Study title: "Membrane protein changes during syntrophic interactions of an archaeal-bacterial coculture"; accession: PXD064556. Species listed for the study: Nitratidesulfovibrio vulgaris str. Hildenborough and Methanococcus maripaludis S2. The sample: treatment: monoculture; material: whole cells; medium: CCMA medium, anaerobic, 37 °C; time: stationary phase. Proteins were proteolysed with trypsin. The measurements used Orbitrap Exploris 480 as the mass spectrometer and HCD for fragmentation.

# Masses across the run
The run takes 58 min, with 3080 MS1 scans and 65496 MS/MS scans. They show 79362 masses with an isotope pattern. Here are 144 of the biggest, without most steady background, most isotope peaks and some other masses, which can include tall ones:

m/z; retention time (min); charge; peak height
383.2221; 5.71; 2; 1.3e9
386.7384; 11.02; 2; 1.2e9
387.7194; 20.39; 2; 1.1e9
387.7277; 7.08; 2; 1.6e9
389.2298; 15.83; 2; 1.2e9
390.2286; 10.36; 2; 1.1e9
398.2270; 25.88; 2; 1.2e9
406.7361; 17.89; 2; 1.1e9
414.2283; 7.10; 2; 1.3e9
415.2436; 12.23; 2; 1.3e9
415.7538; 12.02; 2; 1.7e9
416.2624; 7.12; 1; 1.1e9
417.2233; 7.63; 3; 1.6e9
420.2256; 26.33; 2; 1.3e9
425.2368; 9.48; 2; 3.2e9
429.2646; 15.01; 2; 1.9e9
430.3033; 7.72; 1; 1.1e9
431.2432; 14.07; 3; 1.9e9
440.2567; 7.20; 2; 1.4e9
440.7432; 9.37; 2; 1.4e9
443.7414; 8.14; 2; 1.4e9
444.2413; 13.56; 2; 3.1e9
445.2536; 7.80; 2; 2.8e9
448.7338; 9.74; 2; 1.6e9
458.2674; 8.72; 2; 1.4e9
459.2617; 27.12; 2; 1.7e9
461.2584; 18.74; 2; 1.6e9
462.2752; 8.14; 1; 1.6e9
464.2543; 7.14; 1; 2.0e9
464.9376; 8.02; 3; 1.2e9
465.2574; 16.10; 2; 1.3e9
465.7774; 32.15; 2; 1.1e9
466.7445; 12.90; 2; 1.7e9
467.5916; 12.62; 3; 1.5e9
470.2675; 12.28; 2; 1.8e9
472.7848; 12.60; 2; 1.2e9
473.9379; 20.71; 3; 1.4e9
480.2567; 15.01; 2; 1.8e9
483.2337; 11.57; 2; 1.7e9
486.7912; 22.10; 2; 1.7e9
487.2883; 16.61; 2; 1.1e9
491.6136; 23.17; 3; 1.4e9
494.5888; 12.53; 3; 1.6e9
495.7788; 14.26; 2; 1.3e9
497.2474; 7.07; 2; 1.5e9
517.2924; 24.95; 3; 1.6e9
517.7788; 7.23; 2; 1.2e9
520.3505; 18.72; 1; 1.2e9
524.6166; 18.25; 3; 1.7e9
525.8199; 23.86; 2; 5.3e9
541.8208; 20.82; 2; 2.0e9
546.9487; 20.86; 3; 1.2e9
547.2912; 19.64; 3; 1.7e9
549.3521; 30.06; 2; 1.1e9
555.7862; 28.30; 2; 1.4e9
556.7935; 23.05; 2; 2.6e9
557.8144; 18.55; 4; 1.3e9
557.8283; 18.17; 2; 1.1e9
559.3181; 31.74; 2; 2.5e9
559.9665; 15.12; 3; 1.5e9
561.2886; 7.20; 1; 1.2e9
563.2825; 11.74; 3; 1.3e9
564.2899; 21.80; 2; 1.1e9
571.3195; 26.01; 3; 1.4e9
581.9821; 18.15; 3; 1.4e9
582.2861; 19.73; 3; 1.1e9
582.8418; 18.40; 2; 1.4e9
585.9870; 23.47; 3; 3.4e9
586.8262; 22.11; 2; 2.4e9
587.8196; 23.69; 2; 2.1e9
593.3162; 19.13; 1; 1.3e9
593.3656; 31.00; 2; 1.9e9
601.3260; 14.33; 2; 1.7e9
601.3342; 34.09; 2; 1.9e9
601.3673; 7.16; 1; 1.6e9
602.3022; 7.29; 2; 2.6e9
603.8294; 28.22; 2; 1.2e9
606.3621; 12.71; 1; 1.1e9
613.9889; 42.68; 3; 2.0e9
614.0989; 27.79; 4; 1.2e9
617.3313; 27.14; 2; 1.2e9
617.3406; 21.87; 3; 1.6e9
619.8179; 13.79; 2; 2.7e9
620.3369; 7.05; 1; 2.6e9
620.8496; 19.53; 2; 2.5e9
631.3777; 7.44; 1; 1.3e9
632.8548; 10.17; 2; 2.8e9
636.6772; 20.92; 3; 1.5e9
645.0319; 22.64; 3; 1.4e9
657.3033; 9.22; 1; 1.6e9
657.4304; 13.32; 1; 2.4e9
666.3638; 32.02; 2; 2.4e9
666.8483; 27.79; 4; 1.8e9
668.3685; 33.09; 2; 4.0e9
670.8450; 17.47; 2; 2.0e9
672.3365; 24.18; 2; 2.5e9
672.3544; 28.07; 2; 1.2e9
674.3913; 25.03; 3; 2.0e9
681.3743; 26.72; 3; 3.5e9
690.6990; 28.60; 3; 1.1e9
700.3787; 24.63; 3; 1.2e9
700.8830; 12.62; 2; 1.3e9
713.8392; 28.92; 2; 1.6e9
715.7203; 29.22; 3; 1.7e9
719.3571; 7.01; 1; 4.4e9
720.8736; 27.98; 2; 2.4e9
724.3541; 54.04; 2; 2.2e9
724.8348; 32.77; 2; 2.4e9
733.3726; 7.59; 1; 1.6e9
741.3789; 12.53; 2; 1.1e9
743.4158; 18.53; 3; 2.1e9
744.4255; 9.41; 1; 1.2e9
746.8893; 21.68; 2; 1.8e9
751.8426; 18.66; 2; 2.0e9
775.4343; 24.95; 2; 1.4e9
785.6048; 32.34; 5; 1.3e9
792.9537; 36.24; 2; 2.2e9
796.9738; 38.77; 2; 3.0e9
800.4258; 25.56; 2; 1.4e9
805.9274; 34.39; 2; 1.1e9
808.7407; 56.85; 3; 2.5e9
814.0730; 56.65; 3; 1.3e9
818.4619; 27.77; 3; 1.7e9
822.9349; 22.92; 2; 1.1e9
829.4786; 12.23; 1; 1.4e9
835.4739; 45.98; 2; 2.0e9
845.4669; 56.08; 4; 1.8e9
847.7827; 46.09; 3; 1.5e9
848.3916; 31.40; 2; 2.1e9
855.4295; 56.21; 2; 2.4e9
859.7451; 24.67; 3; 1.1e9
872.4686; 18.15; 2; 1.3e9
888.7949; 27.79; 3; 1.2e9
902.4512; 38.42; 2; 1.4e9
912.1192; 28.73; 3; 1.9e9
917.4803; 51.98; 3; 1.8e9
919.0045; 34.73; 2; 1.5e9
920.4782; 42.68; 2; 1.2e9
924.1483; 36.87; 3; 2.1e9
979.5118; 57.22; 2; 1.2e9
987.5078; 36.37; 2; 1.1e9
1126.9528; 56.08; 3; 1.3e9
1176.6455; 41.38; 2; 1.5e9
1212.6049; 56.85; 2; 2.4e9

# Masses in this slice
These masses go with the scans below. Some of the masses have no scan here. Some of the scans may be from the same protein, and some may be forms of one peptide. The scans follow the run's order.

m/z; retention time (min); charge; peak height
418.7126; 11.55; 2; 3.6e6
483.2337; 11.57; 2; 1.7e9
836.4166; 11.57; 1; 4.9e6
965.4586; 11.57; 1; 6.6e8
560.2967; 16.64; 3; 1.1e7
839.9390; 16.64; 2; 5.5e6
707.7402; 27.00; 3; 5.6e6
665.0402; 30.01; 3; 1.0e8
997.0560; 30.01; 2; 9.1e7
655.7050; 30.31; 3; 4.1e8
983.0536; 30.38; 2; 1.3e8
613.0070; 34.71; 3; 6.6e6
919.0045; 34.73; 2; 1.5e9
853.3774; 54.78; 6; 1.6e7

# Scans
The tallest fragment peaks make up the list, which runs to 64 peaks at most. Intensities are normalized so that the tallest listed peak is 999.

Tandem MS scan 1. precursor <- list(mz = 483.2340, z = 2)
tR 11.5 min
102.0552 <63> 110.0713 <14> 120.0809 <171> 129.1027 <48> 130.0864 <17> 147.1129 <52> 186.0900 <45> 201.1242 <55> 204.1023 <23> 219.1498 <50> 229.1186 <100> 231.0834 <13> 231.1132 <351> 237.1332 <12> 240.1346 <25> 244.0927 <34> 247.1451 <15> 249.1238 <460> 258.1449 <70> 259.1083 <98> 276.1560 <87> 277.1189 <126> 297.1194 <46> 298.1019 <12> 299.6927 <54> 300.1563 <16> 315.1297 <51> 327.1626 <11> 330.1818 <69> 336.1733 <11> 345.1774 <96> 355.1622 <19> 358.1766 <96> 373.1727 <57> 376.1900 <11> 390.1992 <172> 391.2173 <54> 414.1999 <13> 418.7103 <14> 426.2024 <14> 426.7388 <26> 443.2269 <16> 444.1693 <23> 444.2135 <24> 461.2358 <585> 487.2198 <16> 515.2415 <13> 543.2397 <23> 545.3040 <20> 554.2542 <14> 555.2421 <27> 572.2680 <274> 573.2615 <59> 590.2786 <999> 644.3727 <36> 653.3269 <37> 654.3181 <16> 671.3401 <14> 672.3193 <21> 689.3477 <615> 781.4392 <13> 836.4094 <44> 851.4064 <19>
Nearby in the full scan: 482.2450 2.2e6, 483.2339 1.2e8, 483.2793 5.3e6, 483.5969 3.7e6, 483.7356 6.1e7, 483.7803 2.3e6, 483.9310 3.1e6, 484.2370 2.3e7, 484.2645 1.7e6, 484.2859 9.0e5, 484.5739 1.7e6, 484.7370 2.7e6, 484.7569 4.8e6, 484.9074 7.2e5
Annotation: 147.1129 is y1 +K, 276.1560 is y2 +E, 390.1992 is y3 +N, 461.2358 is y4 +A, 590.2786 is y5 +E, 689.3477 is y6 +V, 345.1774 is y6(2+), 836.4094 is y7 +F, 418.7103 is y7(2+), 277.1189 is b2 +EF, 376.1900 is b3 +V, 129.1027 is y1-18, 130.0864 is y1-17, 258.1449 is y2-18, 373.1727 is y3-17, 443.2269 is y4-18, 444.2135 is y4-17, 572.2680 is y5-18, 671.3401 is y6-18, 672.3193 is y6-17, 336.1733 is y6-18(2+), 259.1083 is b2-18, 358.1766 is b3-18, 487.2198 is b4-18, 102.0552 is a1, 249.1238 is a2, 201.1242 is internal VE-28, 219.1498 is internal FV-28, 229.1186 is internal VE, 244.0927 is internal NE, 247.1451 is internal FV, 297.1194 is internal EAN-18, 300.1563 is internal VEA, 315.1297 is internal EAN, 414.1999 is internal VEAN, 120.0809 is immonium F
Proposed sequence: EFVEANEK - 0.99
Source protein: Methyl-coenzyme M reductase subunit alpha (mcrA, Q6LWZ5)

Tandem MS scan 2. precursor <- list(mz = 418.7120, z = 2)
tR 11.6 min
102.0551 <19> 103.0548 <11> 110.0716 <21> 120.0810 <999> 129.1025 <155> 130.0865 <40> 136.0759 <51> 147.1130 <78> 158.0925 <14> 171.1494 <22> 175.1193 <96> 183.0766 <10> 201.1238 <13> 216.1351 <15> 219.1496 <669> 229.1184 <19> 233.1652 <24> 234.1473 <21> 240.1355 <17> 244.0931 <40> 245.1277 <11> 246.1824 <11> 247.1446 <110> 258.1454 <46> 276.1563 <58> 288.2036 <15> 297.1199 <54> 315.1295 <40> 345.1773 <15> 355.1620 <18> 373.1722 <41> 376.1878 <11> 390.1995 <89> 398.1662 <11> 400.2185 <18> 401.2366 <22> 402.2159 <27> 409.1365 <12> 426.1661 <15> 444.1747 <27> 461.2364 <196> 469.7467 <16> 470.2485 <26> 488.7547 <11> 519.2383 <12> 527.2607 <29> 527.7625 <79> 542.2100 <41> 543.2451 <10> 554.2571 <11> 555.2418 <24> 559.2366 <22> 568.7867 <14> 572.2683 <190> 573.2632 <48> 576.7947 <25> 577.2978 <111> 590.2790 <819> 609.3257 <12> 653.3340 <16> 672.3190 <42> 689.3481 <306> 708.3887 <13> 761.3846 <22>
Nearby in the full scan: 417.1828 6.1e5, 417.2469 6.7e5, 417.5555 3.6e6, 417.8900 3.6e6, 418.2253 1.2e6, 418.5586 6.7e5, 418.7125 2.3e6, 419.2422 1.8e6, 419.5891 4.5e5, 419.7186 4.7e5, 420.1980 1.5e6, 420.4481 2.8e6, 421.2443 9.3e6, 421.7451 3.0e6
Relative to scan 1, the neutral mass is about 129.04 Da lighter. The two peak together, so the shorter may have broken off the longer in the ion source. Recurring here: that scan's y1, y2, y3, y4, y5, y6 and y6(2+). Moved by the same mass: that scan's b3 to 247.1446 (b2 here).
Annotation: 147.1130 is y1 +K, 276.1563 is y2 +E, 390.1995 is y3 +N, 461.2364 is y4 +A, 590.2790 is y5 +E, 689.3481 is y6 +V, 345.1773 is y6(2+), 247.1446 is b2 +FV, 376.1878 is b3 +E, 129.1025 is y1-18, 130.0865 is y1-17, 258.1454 is y2-18, 373.1722 is y3-17, 572.2683 is y5-18, 672.3190 is y6-17, 219.1496 is a2, 201.1238 is internal VE-28, 229.1184 is internal VE, 244.0931 is internal NE, 297.1199 is internal EAN-18, 315.1295 is internal EAN, 444.1747 is internal EANE, 102.0551 is immonium E, 120.0810 is immonium F
Proposed sequence: FVEANEK - 0.99
Source protein: Methyl-coenzyme M reductase subunit alpha (mcrA, Q6LWZ5)

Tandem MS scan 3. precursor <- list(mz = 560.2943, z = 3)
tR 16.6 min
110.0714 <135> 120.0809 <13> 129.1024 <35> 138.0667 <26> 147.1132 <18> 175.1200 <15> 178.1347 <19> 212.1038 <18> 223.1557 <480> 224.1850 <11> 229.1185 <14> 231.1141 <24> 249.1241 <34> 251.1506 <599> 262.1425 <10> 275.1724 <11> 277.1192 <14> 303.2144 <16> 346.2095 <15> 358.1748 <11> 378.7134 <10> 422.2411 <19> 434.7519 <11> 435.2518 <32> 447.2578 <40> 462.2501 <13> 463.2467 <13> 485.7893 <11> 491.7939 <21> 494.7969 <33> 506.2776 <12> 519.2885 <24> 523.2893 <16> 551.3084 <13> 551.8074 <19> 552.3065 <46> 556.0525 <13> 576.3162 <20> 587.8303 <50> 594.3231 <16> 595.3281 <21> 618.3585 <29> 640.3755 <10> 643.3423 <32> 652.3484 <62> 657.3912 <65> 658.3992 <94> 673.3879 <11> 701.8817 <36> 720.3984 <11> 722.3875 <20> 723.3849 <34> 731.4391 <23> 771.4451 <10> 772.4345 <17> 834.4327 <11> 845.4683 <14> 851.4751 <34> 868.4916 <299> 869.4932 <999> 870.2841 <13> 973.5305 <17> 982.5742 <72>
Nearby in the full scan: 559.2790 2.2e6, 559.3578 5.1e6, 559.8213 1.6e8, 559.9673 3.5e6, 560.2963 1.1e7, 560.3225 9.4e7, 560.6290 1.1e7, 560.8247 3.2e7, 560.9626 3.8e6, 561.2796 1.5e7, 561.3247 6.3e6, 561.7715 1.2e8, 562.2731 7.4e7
Annotation: 175.1200 is y1 +R, 303.2144 is y2 +K, 519.2885 is y4 +SE, 618.3585 is y5 +V, 731.4391 is y6 +I, 494.7969 is y8(2+) +EK, 552.3065 is y9(2+) +N(deam), 587.8303 is y10(2+) +A, 652.3484 is y11(2+) +E, 701.8817 is y12(2+) +V, 277.1192 is b2 +EF, 485.7893 is y8-18(2+), 643.3423 is y11-18(2+), 358.1748 is b3-18, 249.1241 is a2, 120.0809 is immonium F
Proposed sequence: EFVEAN(deam)EKIVSEKR - 0.90
Source protein: Methyl-coenzyme M reductase subunit alpha (mcrA, Q6LWZ5)

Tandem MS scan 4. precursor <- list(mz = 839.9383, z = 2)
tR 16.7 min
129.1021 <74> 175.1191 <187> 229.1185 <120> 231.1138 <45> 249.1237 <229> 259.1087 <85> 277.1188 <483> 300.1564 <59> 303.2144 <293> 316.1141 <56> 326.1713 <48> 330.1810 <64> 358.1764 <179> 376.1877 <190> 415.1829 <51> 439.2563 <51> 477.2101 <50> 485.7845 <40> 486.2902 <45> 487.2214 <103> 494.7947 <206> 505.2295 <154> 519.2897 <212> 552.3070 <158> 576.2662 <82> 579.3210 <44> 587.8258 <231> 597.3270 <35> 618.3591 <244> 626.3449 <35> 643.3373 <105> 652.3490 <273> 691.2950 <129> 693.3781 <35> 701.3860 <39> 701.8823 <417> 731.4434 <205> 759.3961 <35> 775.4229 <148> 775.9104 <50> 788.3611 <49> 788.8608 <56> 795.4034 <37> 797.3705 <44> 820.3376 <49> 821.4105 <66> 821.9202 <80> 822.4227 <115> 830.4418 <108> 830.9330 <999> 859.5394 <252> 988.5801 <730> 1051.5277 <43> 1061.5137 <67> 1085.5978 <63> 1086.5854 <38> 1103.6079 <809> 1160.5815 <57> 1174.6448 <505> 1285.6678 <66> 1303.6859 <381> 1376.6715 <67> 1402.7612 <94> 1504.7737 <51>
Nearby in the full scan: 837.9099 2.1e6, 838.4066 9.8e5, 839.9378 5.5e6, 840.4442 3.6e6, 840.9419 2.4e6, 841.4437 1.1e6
The same neutral mass as scan 3, at another charge and at about the same time. Recurring here: that scan's y4, y5, y6, y8(2+), y9(2+), y10(2+), y11(2+) and y12(2+).
Annotation: 175.1191 is y1 +R, 303.2144 is y2 +K, 519.2897 is y4 +SE, 618.3591 is y5 +V, 731.4434 is y6 +I, 859.5394 is y7 +K, 988.5801 is y8 +E, 494.7947 is y8(2+), 1103.6079 is y9 +N(deam), 552.3070 is y9(2+), 1174.6448 is y10 +A, 587.8258 is y10(2+), 1303.6859 is y11 +E, 652.3490 is y11(2+), 1402.7612 is y12 +V, 701.8823 is y12(2+), 775.4229 is y13(2+) +F, 277.1188 is b2 +EF, 376.1877 is b3 +V, 505.2295 is b4 +E, 576.2662 is b5 +A, 691.2950 is b6 +N(deam), 820.3376 is b7 +E, 1061.5137 is b9 +KI, 1160.5815 is b10 +V, 1376.6715 is b12 +SE, 485.7845 is y8-18(2+), 1085.5978 is y9-18, 1086.5854 is y9-17, 1285.6678 is y11-18, 643.3373 is y11-18(2+), 259.1087 is b2-18, 358.1764 is b3-18, 487.2214 is b4-18, 249.1237 is a2, 830.9330 is precursor-18(2+), 229.1185 is internal VE, 300.1564 is internal VEA, 316.1141 is internal EAN(deam), 415.1829 is internal VEAN(deam), 486.2902 is y8-18(2+) iso1
Proposed sequence: EFVEAN(deam)EKIVSEKR - 0.99
Source protein: Methyl-coenzyme M reductase subunit alpha (mcrA, Q6LWZ5)

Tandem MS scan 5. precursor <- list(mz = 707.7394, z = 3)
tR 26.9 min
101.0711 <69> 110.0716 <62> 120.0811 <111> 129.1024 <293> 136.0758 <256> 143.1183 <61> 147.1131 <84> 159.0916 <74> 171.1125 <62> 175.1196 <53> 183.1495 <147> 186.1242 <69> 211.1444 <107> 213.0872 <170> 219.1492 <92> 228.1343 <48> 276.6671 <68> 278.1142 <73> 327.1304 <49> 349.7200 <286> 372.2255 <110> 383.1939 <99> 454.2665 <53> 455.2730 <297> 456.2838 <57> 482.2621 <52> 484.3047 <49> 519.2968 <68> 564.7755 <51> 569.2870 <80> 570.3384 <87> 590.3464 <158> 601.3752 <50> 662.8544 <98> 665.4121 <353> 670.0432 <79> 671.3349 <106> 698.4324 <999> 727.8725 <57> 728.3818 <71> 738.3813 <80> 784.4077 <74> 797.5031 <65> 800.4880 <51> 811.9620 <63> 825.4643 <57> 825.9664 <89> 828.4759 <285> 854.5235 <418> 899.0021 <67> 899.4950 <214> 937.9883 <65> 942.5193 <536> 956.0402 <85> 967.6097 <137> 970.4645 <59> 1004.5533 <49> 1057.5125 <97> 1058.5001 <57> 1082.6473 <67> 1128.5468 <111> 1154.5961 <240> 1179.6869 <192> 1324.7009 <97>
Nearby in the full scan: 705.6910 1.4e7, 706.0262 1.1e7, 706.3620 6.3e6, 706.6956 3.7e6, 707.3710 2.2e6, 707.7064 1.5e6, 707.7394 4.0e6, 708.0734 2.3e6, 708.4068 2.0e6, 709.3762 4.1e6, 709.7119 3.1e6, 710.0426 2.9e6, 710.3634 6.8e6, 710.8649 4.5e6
Annotation: 147.1131 is y1 +K, 601.3752 is y5, 698.4324 is y6 +P, 349.7200 is y6(2+), 797.5031 is y7 +V, 854.5235 is y8 +G, 967.6097 is y9 +I, 484.3047 is y9(2+), 1179.6869 is y11 +PD, 590.3464 is y11(2+), 455.2730 is b4, 276.6671 is b5(2+) +P, 665.4121 is b6 +L, 828.4759 is b7 +Y, 942.5193 is b8 +N, 1154.5961 is b10 +PD, 1324.7009 is b12 +IG, 662.8544 is b12(2+), 129.1024 is y1-18, 825.4643 is y15-17(2+), 569.2870 is b10-17(2+), 143.1183 is internal GI-28, 171.1125 is internal GI, 183.1495 is internal IP-28, 211.1444 is internal IP, 213.0872 is internal PD, 278.1142 is internal YN, 327.1304 is internal NPD, 383.1939 is internal PDIG, 482.2621 is internal PDIGV, 101.0711 is immonium Q, 136.0758 is immonium Y, 825.9664 is y15-17(2+) iso1
Proposed sequence: RQGIPLYNPDIGVPLGQRK - 0.99
Source protein: Methyl-coenzyme M reductase subunit alpha (mcrA, Q6LWZ5)

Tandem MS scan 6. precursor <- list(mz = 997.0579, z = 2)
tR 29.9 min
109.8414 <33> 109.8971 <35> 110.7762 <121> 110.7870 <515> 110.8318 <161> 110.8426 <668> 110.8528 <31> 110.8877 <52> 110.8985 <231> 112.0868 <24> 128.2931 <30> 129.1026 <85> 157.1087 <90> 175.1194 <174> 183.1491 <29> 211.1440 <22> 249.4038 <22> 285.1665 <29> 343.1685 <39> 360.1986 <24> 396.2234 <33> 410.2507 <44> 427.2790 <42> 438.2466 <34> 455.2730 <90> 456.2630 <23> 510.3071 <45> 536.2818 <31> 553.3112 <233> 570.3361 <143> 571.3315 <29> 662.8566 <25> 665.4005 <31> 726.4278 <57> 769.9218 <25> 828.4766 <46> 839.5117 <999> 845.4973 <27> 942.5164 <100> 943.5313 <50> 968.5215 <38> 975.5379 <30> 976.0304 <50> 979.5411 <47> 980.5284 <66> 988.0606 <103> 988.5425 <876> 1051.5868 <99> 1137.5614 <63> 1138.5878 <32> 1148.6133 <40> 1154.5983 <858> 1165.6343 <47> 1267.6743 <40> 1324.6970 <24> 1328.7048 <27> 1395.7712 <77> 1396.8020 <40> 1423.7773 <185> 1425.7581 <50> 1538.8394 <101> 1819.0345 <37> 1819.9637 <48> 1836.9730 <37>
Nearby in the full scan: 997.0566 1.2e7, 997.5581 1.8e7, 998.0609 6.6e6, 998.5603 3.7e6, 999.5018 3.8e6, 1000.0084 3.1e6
Compared with scan 5, this peptide measures about 128.10 Da lighter. Recurring here: that scan's b4, b6, b7, b8, b10, b12 and b12(2+). Moved by the same mass: scan 5's y6 to 570.3361 (y5 here), y8 to 726.4278 (y7 here), y9 to 839.5117 (y8 here), y11 to 1051.5868 (y10 here).
Annotation: 175.1194 is y1 +R, 360.1986 is y3 +GQ, 570.3361 is y5 +PL, 726.4278 is y7 +GV, 839.5117 is y8 +I, 1051.5868 is y10 +PD, 1165.6343 is y11 +N, 1328.7048 is y12 +Y, 1538.8394 is y14 +PL, 769.9218 is y14(2+), 1836.9730 is y17 +QGI, 285.1665 is b2 +RQ, 455.2730 is b4 +GI, 665.4005 is b6 +PL, 828.4766 is b7 +Y, 942.5164 is b8 +N, 1154.5983 is b10 +PD, 1267.6743 is b11 +I, 1324.6970 is b12 +G, 662.8566 is b12(2+), 1423.7773 is b13 +V, 157.1087 is y1-18, 343.1685 is y3-17, 456.2630 is y4-17, 553.3112 is y5-17, 1148.6133 is y11-17, 1819.9637 is y17-17, 438.2466 is b4-17, 1137.5614 is b10-17, 427.2790 is a4, 1395.7712 is a13, 988.0606 is precursor-18(2+), 988.5425 is precursor-17(2+), 183.1491 is internal IP-28, 211.1440 is internal IP, 396.2234 is internal QGIP, 112.0868 is immonium R-17
Proposed sequence: RQGIPLYNPDIGVPLGQR - 0.99
Source protein: Methyl-coenzyme M reductase subunit alpha (mcrA, Q6LWZ5)

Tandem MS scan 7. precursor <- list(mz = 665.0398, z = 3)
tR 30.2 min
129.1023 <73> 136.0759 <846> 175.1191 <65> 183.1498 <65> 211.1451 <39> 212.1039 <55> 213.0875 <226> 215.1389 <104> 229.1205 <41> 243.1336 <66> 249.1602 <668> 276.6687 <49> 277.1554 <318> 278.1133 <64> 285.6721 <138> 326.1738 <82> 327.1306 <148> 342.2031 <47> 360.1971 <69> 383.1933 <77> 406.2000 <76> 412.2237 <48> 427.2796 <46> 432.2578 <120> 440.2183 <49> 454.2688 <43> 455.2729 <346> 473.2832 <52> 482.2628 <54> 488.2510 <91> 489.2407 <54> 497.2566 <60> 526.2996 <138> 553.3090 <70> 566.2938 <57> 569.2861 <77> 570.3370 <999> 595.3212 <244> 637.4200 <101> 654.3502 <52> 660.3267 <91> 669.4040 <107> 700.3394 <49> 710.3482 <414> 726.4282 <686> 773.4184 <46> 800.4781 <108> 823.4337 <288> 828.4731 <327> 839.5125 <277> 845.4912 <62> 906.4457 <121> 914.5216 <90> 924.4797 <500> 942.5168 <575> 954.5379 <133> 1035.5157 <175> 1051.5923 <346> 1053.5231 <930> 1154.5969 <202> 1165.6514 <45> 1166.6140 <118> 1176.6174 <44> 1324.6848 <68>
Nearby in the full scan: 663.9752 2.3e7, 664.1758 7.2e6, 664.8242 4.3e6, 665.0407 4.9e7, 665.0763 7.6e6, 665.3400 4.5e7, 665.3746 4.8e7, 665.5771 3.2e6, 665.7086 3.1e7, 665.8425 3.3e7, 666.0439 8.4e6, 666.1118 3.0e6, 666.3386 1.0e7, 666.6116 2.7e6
Same neutral mass as scan 6, in a different charge state and at about the same time. Shared peaks include that scan's b8, b10, y1, y3, y5, y7, y8 and y10.
Annotation: 175.1191 is y1 +R, 360.1971 is y3 +GQ, 473.2832 is y4 +L, 570.3370 is y5 +P, 285.6721 is y5(2+), 669.4040 is y6 +V, 726.4282 is y7 +G, 839.5125 is y8 +I, 954.5379 is y9 +D, 1051.5923 is y10 +P, 526.2996 is y10(2+), 455.2729 is b4, 276.6687 is b5(2+) +P, 828.4731 is b7 +LY, 942.5168 is b8 +N, 1154.5969 is b10 +PD, 553.3090 is y5-17, 277.1554 is y5-17(2+), 569.2861 is b10-17(2+), 427.2796 is a4, 800.4781 is a7, 914.5216 is a8, 183.1498 is internal IP-28, 211.1451 is internal IP, 212.1039 is internal NP, 213.0875 is internal PD, 229.1205 is internal DI, 278.1133 is internal YN, 326.1738 is internal PDI, 327.1306 is internal NPD, 383.1933 is internal PDIG, 482.2628 is internal PDIGV, 488.2510 is internal PLYN, 136.0759 is immonium Y
Proposed sequence: RQGIPLYNPDIGVPLGQR - 0.99
Source protein: Methyl-coenzyme M reductase subunit alpha (mcrA, Q6LWZ5)
Apparently also in the isolation window: YLETLDYSLGR, 2+, precursor 665.34. Ions: 406.2000 is b3, 432.2578 is y4, 595.3212 is y5, 710.3482 is y6, 823.4337 is y7, 924.4797 is y8, 1053.5231 is y9, 1166.6140 is y10

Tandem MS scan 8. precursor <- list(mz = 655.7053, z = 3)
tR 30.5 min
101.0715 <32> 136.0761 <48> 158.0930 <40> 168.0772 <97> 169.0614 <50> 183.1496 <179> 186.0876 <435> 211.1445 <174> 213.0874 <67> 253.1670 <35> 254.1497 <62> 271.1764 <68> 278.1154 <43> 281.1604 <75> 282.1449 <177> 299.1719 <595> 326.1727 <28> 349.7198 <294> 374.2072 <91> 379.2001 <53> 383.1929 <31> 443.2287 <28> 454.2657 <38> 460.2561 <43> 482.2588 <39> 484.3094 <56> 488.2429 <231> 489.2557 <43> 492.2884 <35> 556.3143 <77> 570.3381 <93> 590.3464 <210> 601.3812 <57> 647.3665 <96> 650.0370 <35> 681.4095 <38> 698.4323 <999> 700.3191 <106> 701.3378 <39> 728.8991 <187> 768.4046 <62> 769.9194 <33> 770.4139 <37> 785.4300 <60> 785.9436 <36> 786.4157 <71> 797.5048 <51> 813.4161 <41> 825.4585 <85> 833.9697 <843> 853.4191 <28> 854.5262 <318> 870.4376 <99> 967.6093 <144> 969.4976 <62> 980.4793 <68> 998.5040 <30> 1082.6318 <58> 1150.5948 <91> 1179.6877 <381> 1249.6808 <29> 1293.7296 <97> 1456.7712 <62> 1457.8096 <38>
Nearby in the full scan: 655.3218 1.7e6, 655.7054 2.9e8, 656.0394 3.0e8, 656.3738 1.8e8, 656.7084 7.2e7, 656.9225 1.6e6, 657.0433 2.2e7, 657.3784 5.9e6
Compared with scan 5, the neutral mass is about 156.10 Da lighter. The peaks in common include that scan's y6, y6(2+), y7, y8, y9, y9(2+), y11 and y11(2+). Moved by the same mass: scan 5's b4 to 299.1719 (b3 here), b8 to 786.4157 (b7 here), b10 to 998.5040 (b9 here).
Annotation: 601.3812 is y5, 698.4323 is y6 +P, 349.7198 is y6(2+), 797.5048 is y7 +V, 854.5262 is y8 +G, 967.6093 is y9 +I, 484.3094 is y9(2+), 1082.6318 is y10 +D, 1179.6877 is y11 +P, 590.3464 is y11(2+), 1293.7296 is y12 +N, 647.3665 is y12(2+), 728.8991 is y13(2+) +Y, 833.9697 is y15(2+) +PL, 556.3143 is y15(3+), 186.0876 is b2 +QG, 299.1719 is b3 +I, 786.4157 is b7, 998.5040 is b9 +PD, 681.4095 is y6-17, 825.4585 is y15-17(2+), 168.0772 is b2-18, 169.0614 is b2-17, 281.1604 is b3-18, 282.1449 is b3-17, 379.2001 is b4-17, 492.2884 is b5-17, 768.4046 is b7-18, 980.4793 is b9-18, 1150.5948 is b11-18, 101.0715 is a1, 158.0930 is a2, 271.1764 is a3, 183.1496 is internal IP-28, 211.1445 is internal IP, 213.0874 is internal PD, 254.1497 is internal GVP, 278.1154 is internal YN, 326.1727 is internal PDI, 374.2072 is internal PLY, 383.1929 is internal PDIG, 482.2588 is internal PDIGV, 136.0761 is immonium Y
Proposed sequence: QGIPLYNPDIGVPLGQRK - 0.99
Source protein: Methyl-coenzyme M reductase subunit alpha (mcrA, Q6LWZ5)

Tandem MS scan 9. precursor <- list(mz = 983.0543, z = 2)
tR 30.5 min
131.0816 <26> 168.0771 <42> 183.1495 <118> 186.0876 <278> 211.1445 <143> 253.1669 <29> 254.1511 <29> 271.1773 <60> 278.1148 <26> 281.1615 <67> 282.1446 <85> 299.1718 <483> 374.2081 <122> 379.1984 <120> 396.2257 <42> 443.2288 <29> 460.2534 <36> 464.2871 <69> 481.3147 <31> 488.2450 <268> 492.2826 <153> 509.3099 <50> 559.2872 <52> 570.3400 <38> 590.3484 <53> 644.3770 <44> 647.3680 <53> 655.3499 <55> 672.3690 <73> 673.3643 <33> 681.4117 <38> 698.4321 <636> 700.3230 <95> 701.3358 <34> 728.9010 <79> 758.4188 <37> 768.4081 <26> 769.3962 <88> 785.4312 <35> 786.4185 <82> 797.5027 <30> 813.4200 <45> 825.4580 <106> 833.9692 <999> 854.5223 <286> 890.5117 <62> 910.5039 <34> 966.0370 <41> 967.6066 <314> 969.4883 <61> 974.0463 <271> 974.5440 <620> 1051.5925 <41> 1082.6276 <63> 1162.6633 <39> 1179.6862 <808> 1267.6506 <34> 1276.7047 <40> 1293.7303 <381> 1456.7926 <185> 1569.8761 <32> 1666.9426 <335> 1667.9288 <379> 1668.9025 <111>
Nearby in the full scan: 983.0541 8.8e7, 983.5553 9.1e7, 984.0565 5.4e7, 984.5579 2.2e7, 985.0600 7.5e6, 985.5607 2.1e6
Same neutral mass as scan 8, in a different charge state and at about the same time. Shared peaks include scan 8's y9, y10, y11, y11(2+), y12, y12(2+), y13(2+) and y15(2+).
Annotation: 698.4321 is y6, 797.5027 is y7 +V, 854.5223 is y8 +G, 967.6066 is y9 +I, 1082.6276 is y10 +D, 1179.6862 is y11 +P, 590.3484 is y11(2+), 1293.7303 is y12 +N, 647.3680 is y12(2+), 1456.7926 is y13 +Y, 728.9010 is y13(2+), 1569.8761 is y14 +L, 1666.9426 is y15 +P, 833.9692 is y15(2+), 890.5117 is y16(2+) +I, 186.0876 is b2 +QG, 299.1718 is b3 +I, 396.2257 is b4 +P, 509.3099 is b5 +L, 672.3690 is b6 +Y, 786.4185 is b7 +N, 681.4117 is y6-17, 1162.6633 is y11-17, 1276.7047 is y12-17, 825.4580 is y15-17(2+), 910.5039 is y17-17(2+), 168.0771 is b2-18, 281.1615 is b3-18, 282.1446 is b3-17, 379.1984 is b4-17, 492.2826 is b5-17, 655.3499 is b6-17, 768.4081 is b7-18, 769.3962 is b7-17, 271.1773 is a3, 481.3147 is a5, 644.3770 is a6, 758.4188 is a7, 974.0463 is precursor-18(2+), 974.5440 is precursor-17(2+), 183.1495 is internal IP-28, 211.1445 is internal IP, 254.1511 is internal GVP, 278.1148 is internal YN, 374.2081 is internal PLY
Proposed sequence: QGIPLYNPDIGVPLGQRK - 0.99
Source protein: Methyl-coenzyme M reductase subunit alpha (mcrA, Q6LWZ5)

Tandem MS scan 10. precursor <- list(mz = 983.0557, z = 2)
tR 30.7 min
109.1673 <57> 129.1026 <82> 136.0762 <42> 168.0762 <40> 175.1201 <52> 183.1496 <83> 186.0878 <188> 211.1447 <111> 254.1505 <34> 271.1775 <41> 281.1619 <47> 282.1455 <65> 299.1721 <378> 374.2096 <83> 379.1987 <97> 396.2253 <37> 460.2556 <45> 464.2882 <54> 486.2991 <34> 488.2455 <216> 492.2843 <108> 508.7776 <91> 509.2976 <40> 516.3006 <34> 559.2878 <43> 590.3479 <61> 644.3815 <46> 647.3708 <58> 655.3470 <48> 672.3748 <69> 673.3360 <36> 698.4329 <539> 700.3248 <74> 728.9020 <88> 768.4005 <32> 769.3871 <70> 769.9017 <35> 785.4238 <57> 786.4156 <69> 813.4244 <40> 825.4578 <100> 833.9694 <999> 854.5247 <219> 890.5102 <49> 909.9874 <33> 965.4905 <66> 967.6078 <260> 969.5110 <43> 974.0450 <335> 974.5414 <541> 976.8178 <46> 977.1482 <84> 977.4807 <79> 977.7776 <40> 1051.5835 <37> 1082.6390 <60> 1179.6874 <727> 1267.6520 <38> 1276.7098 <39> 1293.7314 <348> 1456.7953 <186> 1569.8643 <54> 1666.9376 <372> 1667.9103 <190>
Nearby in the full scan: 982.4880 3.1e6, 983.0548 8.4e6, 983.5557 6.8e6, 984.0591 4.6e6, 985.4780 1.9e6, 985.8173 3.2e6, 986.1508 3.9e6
Same neutral mass as scan 8, in a different charge state and at about the same time. The peaks in common include that scan's y9, y10, y11, y11(2+), y12, y12(2+), y13(2+) and y15(2+).
Annotation: 698.4329 is y6, 854.5247 is y8 +GV, 967.6078 is y9 +I, 1082.6390 is y10 +D, 1179.6874 is y11 +P, 590.3479 is y11(2+), 1293.7314 is y12 +N, 647.3708 is y12(2+), 1456.7953 is y13 +Y, 728.9020 is y13(2+), 1666.9376 is y15 +PL, 833.9694 is y15(2+), 890.5102 is y16(2+) +I, 186.0878 is b2 +QG, 299.1721 is b3 +I, 396.2253 is b4 +P, 672.3748 is b6 +LY, 786.4156 is b7 +N, 129.1026 is y1-18, 1276.7098 is y12-17, 825.4578 is y15-17(2+), 168.0762 is b2-18, 281.1619 is b3-18, 282.1455 is b3-17, 379.1987 is b4-17, 492.2843 is b5-17, 655.3470 is b6-17, 768.4005 is b7-18, 769.3871 is b7-17, 271.1775 is a3, 644.3815 is a6, 974.0450 is precursor-18(2+), 974.5414 is precursor-17(2+), 183.1496 is internal IP-28, 211.1447 is internal IP, 254.1505 is internal GVP, 374.2096 is internal PLY, 136.0762 is immonium Y
Proposed sequence: QGIPLYNPDIGVPLGQRK - 0.99
Source protein: Methyl-coenzyme M reductase subunit alpha (mcrA, Q6LWZ5)

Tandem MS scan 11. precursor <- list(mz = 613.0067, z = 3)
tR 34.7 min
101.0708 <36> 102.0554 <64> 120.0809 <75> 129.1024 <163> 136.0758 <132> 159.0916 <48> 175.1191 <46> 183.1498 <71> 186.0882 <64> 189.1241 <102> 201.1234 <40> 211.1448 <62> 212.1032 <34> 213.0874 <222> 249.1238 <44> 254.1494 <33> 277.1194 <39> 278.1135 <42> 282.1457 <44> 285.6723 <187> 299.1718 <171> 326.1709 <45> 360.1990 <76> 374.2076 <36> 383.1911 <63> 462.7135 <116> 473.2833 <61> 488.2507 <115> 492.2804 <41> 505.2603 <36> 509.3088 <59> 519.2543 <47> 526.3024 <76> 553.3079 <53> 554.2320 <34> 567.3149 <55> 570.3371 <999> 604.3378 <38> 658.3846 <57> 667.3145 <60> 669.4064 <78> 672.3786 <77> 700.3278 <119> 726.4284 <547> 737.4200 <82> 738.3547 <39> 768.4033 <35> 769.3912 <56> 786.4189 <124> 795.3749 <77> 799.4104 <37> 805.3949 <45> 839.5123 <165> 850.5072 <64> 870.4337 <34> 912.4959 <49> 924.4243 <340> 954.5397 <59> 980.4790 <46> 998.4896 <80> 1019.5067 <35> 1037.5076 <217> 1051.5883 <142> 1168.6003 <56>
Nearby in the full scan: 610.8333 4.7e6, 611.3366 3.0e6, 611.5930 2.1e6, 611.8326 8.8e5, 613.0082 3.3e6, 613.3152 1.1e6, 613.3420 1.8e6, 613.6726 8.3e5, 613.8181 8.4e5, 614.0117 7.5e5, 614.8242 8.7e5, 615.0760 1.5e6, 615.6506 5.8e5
Relative to scan 9, this peptide measures about 128.10 Da lighter. Shared peaks include scan 9's b2, b3, b5, b6 and b7. Moved by the same mass: that scan's y6 to 570.3371 (y5 here), y7 to 669.4064 (y6 here), y8 to 726.4284 (y7 here), y9 to 839.5123 (y8 here), y10 to 954.5397 (y9 here).
Annotation: 175.1191 is y1 +R, 360.1990 is y3 +GQ, 473.2833 is y4 +L, 570.3371 is y5 +P, 285.6723 is y5(2+), 669.4064 is y6 +V, 726.4284 is y7 +G, 839.5123 is y8 +I, 954.5397 is y9 +D, 1051.5883 is y10 +P, 526.3024 is y10(2+), 186.0882 is b2 +QG, 299.1718 is b3 +I, 509.3088 is b5 +PL, 672.3786 is b6 +Y, 786.4189 is b7 +N, 998.4896 is b9 +PD, 1168.6003 is b11 +IG, 553.3079 is y5-17, 282.1457 is b3-17, 492.2804 is b5-17, 768.4033 is b7-18, 769.3912 is b7-17, 980.4790 is b9-18, 101.0708 is a1, 183.1498 is internal IP-28, 211.1448 is internal IP, 212.1032 is internal NP, 213.0874 is internal PD, 254.1494 is internal GVP, 278.1135 is internal YN, 326.1709 is internal PDI, 374.2076 is internal PLY, 383.1911 is internal PDIG, 488.2507 is internal PLYN, 700.3278 is internal PLYNPD, 136.0758 is immonium Y
Proposed sequence: QGIPLYNPDIGVPLGQR - 0.99
Source protein: Methyl-coenzyme M reductase subunit alpha (mcrA, Q6LWZ5)

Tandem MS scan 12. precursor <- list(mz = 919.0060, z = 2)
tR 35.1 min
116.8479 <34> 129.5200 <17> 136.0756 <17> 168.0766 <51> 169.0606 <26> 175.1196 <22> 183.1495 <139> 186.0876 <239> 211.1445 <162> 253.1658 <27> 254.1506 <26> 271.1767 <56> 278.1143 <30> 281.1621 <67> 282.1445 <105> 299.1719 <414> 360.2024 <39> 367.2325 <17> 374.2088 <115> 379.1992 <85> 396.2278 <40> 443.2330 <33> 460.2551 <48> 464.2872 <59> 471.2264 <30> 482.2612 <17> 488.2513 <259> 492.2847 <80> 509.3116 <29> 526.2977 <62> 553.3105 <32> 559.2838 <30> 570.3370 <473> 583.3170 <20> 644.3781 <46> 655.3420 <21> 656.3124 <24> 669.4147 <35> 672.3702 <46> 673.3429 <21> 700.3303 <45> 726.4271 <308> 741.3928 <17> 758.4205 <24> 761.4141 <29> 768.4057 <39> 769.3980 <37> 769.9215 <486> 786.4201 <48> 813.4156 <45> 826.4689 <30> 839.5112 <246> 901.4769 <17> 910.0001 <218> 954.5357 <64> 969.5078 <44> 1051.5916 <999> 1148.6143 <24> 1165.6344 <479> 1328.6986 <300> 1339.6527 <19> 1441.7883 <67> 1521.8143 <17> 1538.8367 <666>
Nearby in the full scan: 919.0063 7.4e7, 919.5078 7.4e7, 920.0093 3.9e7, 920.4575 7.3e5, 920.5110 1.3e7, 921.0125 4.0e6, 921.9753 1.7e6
Same neutral mass as scan 11, at another charge and at about the same time. Shared peaks include that scan's y3, y5, y6, y7, y8, y9, y10 and y10(2+).
Annotation: 175.1196 is y1 +R, 360.2024 is y3 +GQ, 570.3370 is y5 +PL, 669.4147 is y6 +V, 726.4271 is y7 +G, 839.5112 is y8 +I, 954.5357 is y9 +D, 1051.5916 is y10 +P, 526.2977 is y10(2+), 1165.6344 is y11 +N, 583.3170 is y11(2+), 1328.6986 is y12 +Y, 1441.7883 is y13 +L, 1538.8367 is y14 +P, 769.9215 is y14(2+), 826.4689 is y15(2+) +I, 186.0876 is b2 +QG, 299.1719 is b3 +I, 396.2278 is b4 +P, 509.3116 is b5 +L, 672.3702 is b6 +Y, 786.4201 is b7 +N, 553.3105 is y5-17, 1148.6143 is y11-17, 1521.8143 is y14-17, 761.4141 is y14-17(2+), 168.0766 is b2-18, 169.0606 is b2-17, 281.1621 is b3-18, 282.1445 is b3-17, 379.1992 is b4-17, 492.2847 is b5-17, 655.3420 is b6-17, 768.4057 is b7-18, 769.3980 is b7-17, 271.1767 is a3, 644.3781 is a6, 758.4205 is a7, 910.0001 is precursor-18(2+), 183.1495 is internal IP-28, 211.1445 is internal IP, 254.1506 is internal GVP, 278.1143 is internal YN, 367.2325 is internal IGVP, 374.2088 is internal PLY, 482.2612 is internal PDIGV, 488.2513 is internal PLYN, 700.3303 is internal PLYNPD, 136.0756 is immonium Y
Proposed sequence: QGIPLYNPDIGVPLGQR - 0.99
Source protein: Methyl-coenzyme M reductase subunit alpha (mcrA, Q6LWZ5)

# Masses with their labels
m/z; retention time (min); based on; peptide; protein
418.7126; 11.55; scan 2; FVEANEK; mcrA
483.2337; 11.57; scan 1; EFVEANEK; mcrA
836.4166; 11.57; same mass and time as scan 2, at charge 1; FVEANEK; mcrA
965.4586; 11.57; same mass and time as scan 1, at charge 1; EFVEANEK; mcrA
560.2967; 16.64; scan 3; EFVEAN(deam)EKIVSEKR; mcrA
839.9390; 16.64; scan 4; EFVEAN(deam)EKIVSEKR; mcrA
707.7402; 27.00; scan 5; RQGIPLYNPDIGVPLGQRK; mcrA
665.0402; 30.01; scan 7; RQGIPLYNPDIGVPLGQR; mcrA
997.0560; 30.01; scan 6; RQGIPLYNPDIGVPLGQR; mcrA
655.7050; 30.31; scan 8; QGIPLYNPDIGVPLGQRK; mcrA
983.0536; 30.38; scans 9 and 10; QGIPLYNPDIGVPLGQRK; mcrA
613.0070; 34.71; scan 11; QGIPLYNPDIGVPLGQR; mcrA
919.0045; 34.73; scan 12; QGIPLYNPDIGVPLGQR; mcrA
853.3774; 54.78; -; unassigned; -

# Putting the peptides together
- Scans 1, 2, 3, 4, 5, 6, 7, 8, 9, 10, 11 and 12: 7 peptides of Methyl-coenzyme M reductase subunit alpha (mcrA, Q6LWZ5). These scans cover residues 41-72 of its 553 residues.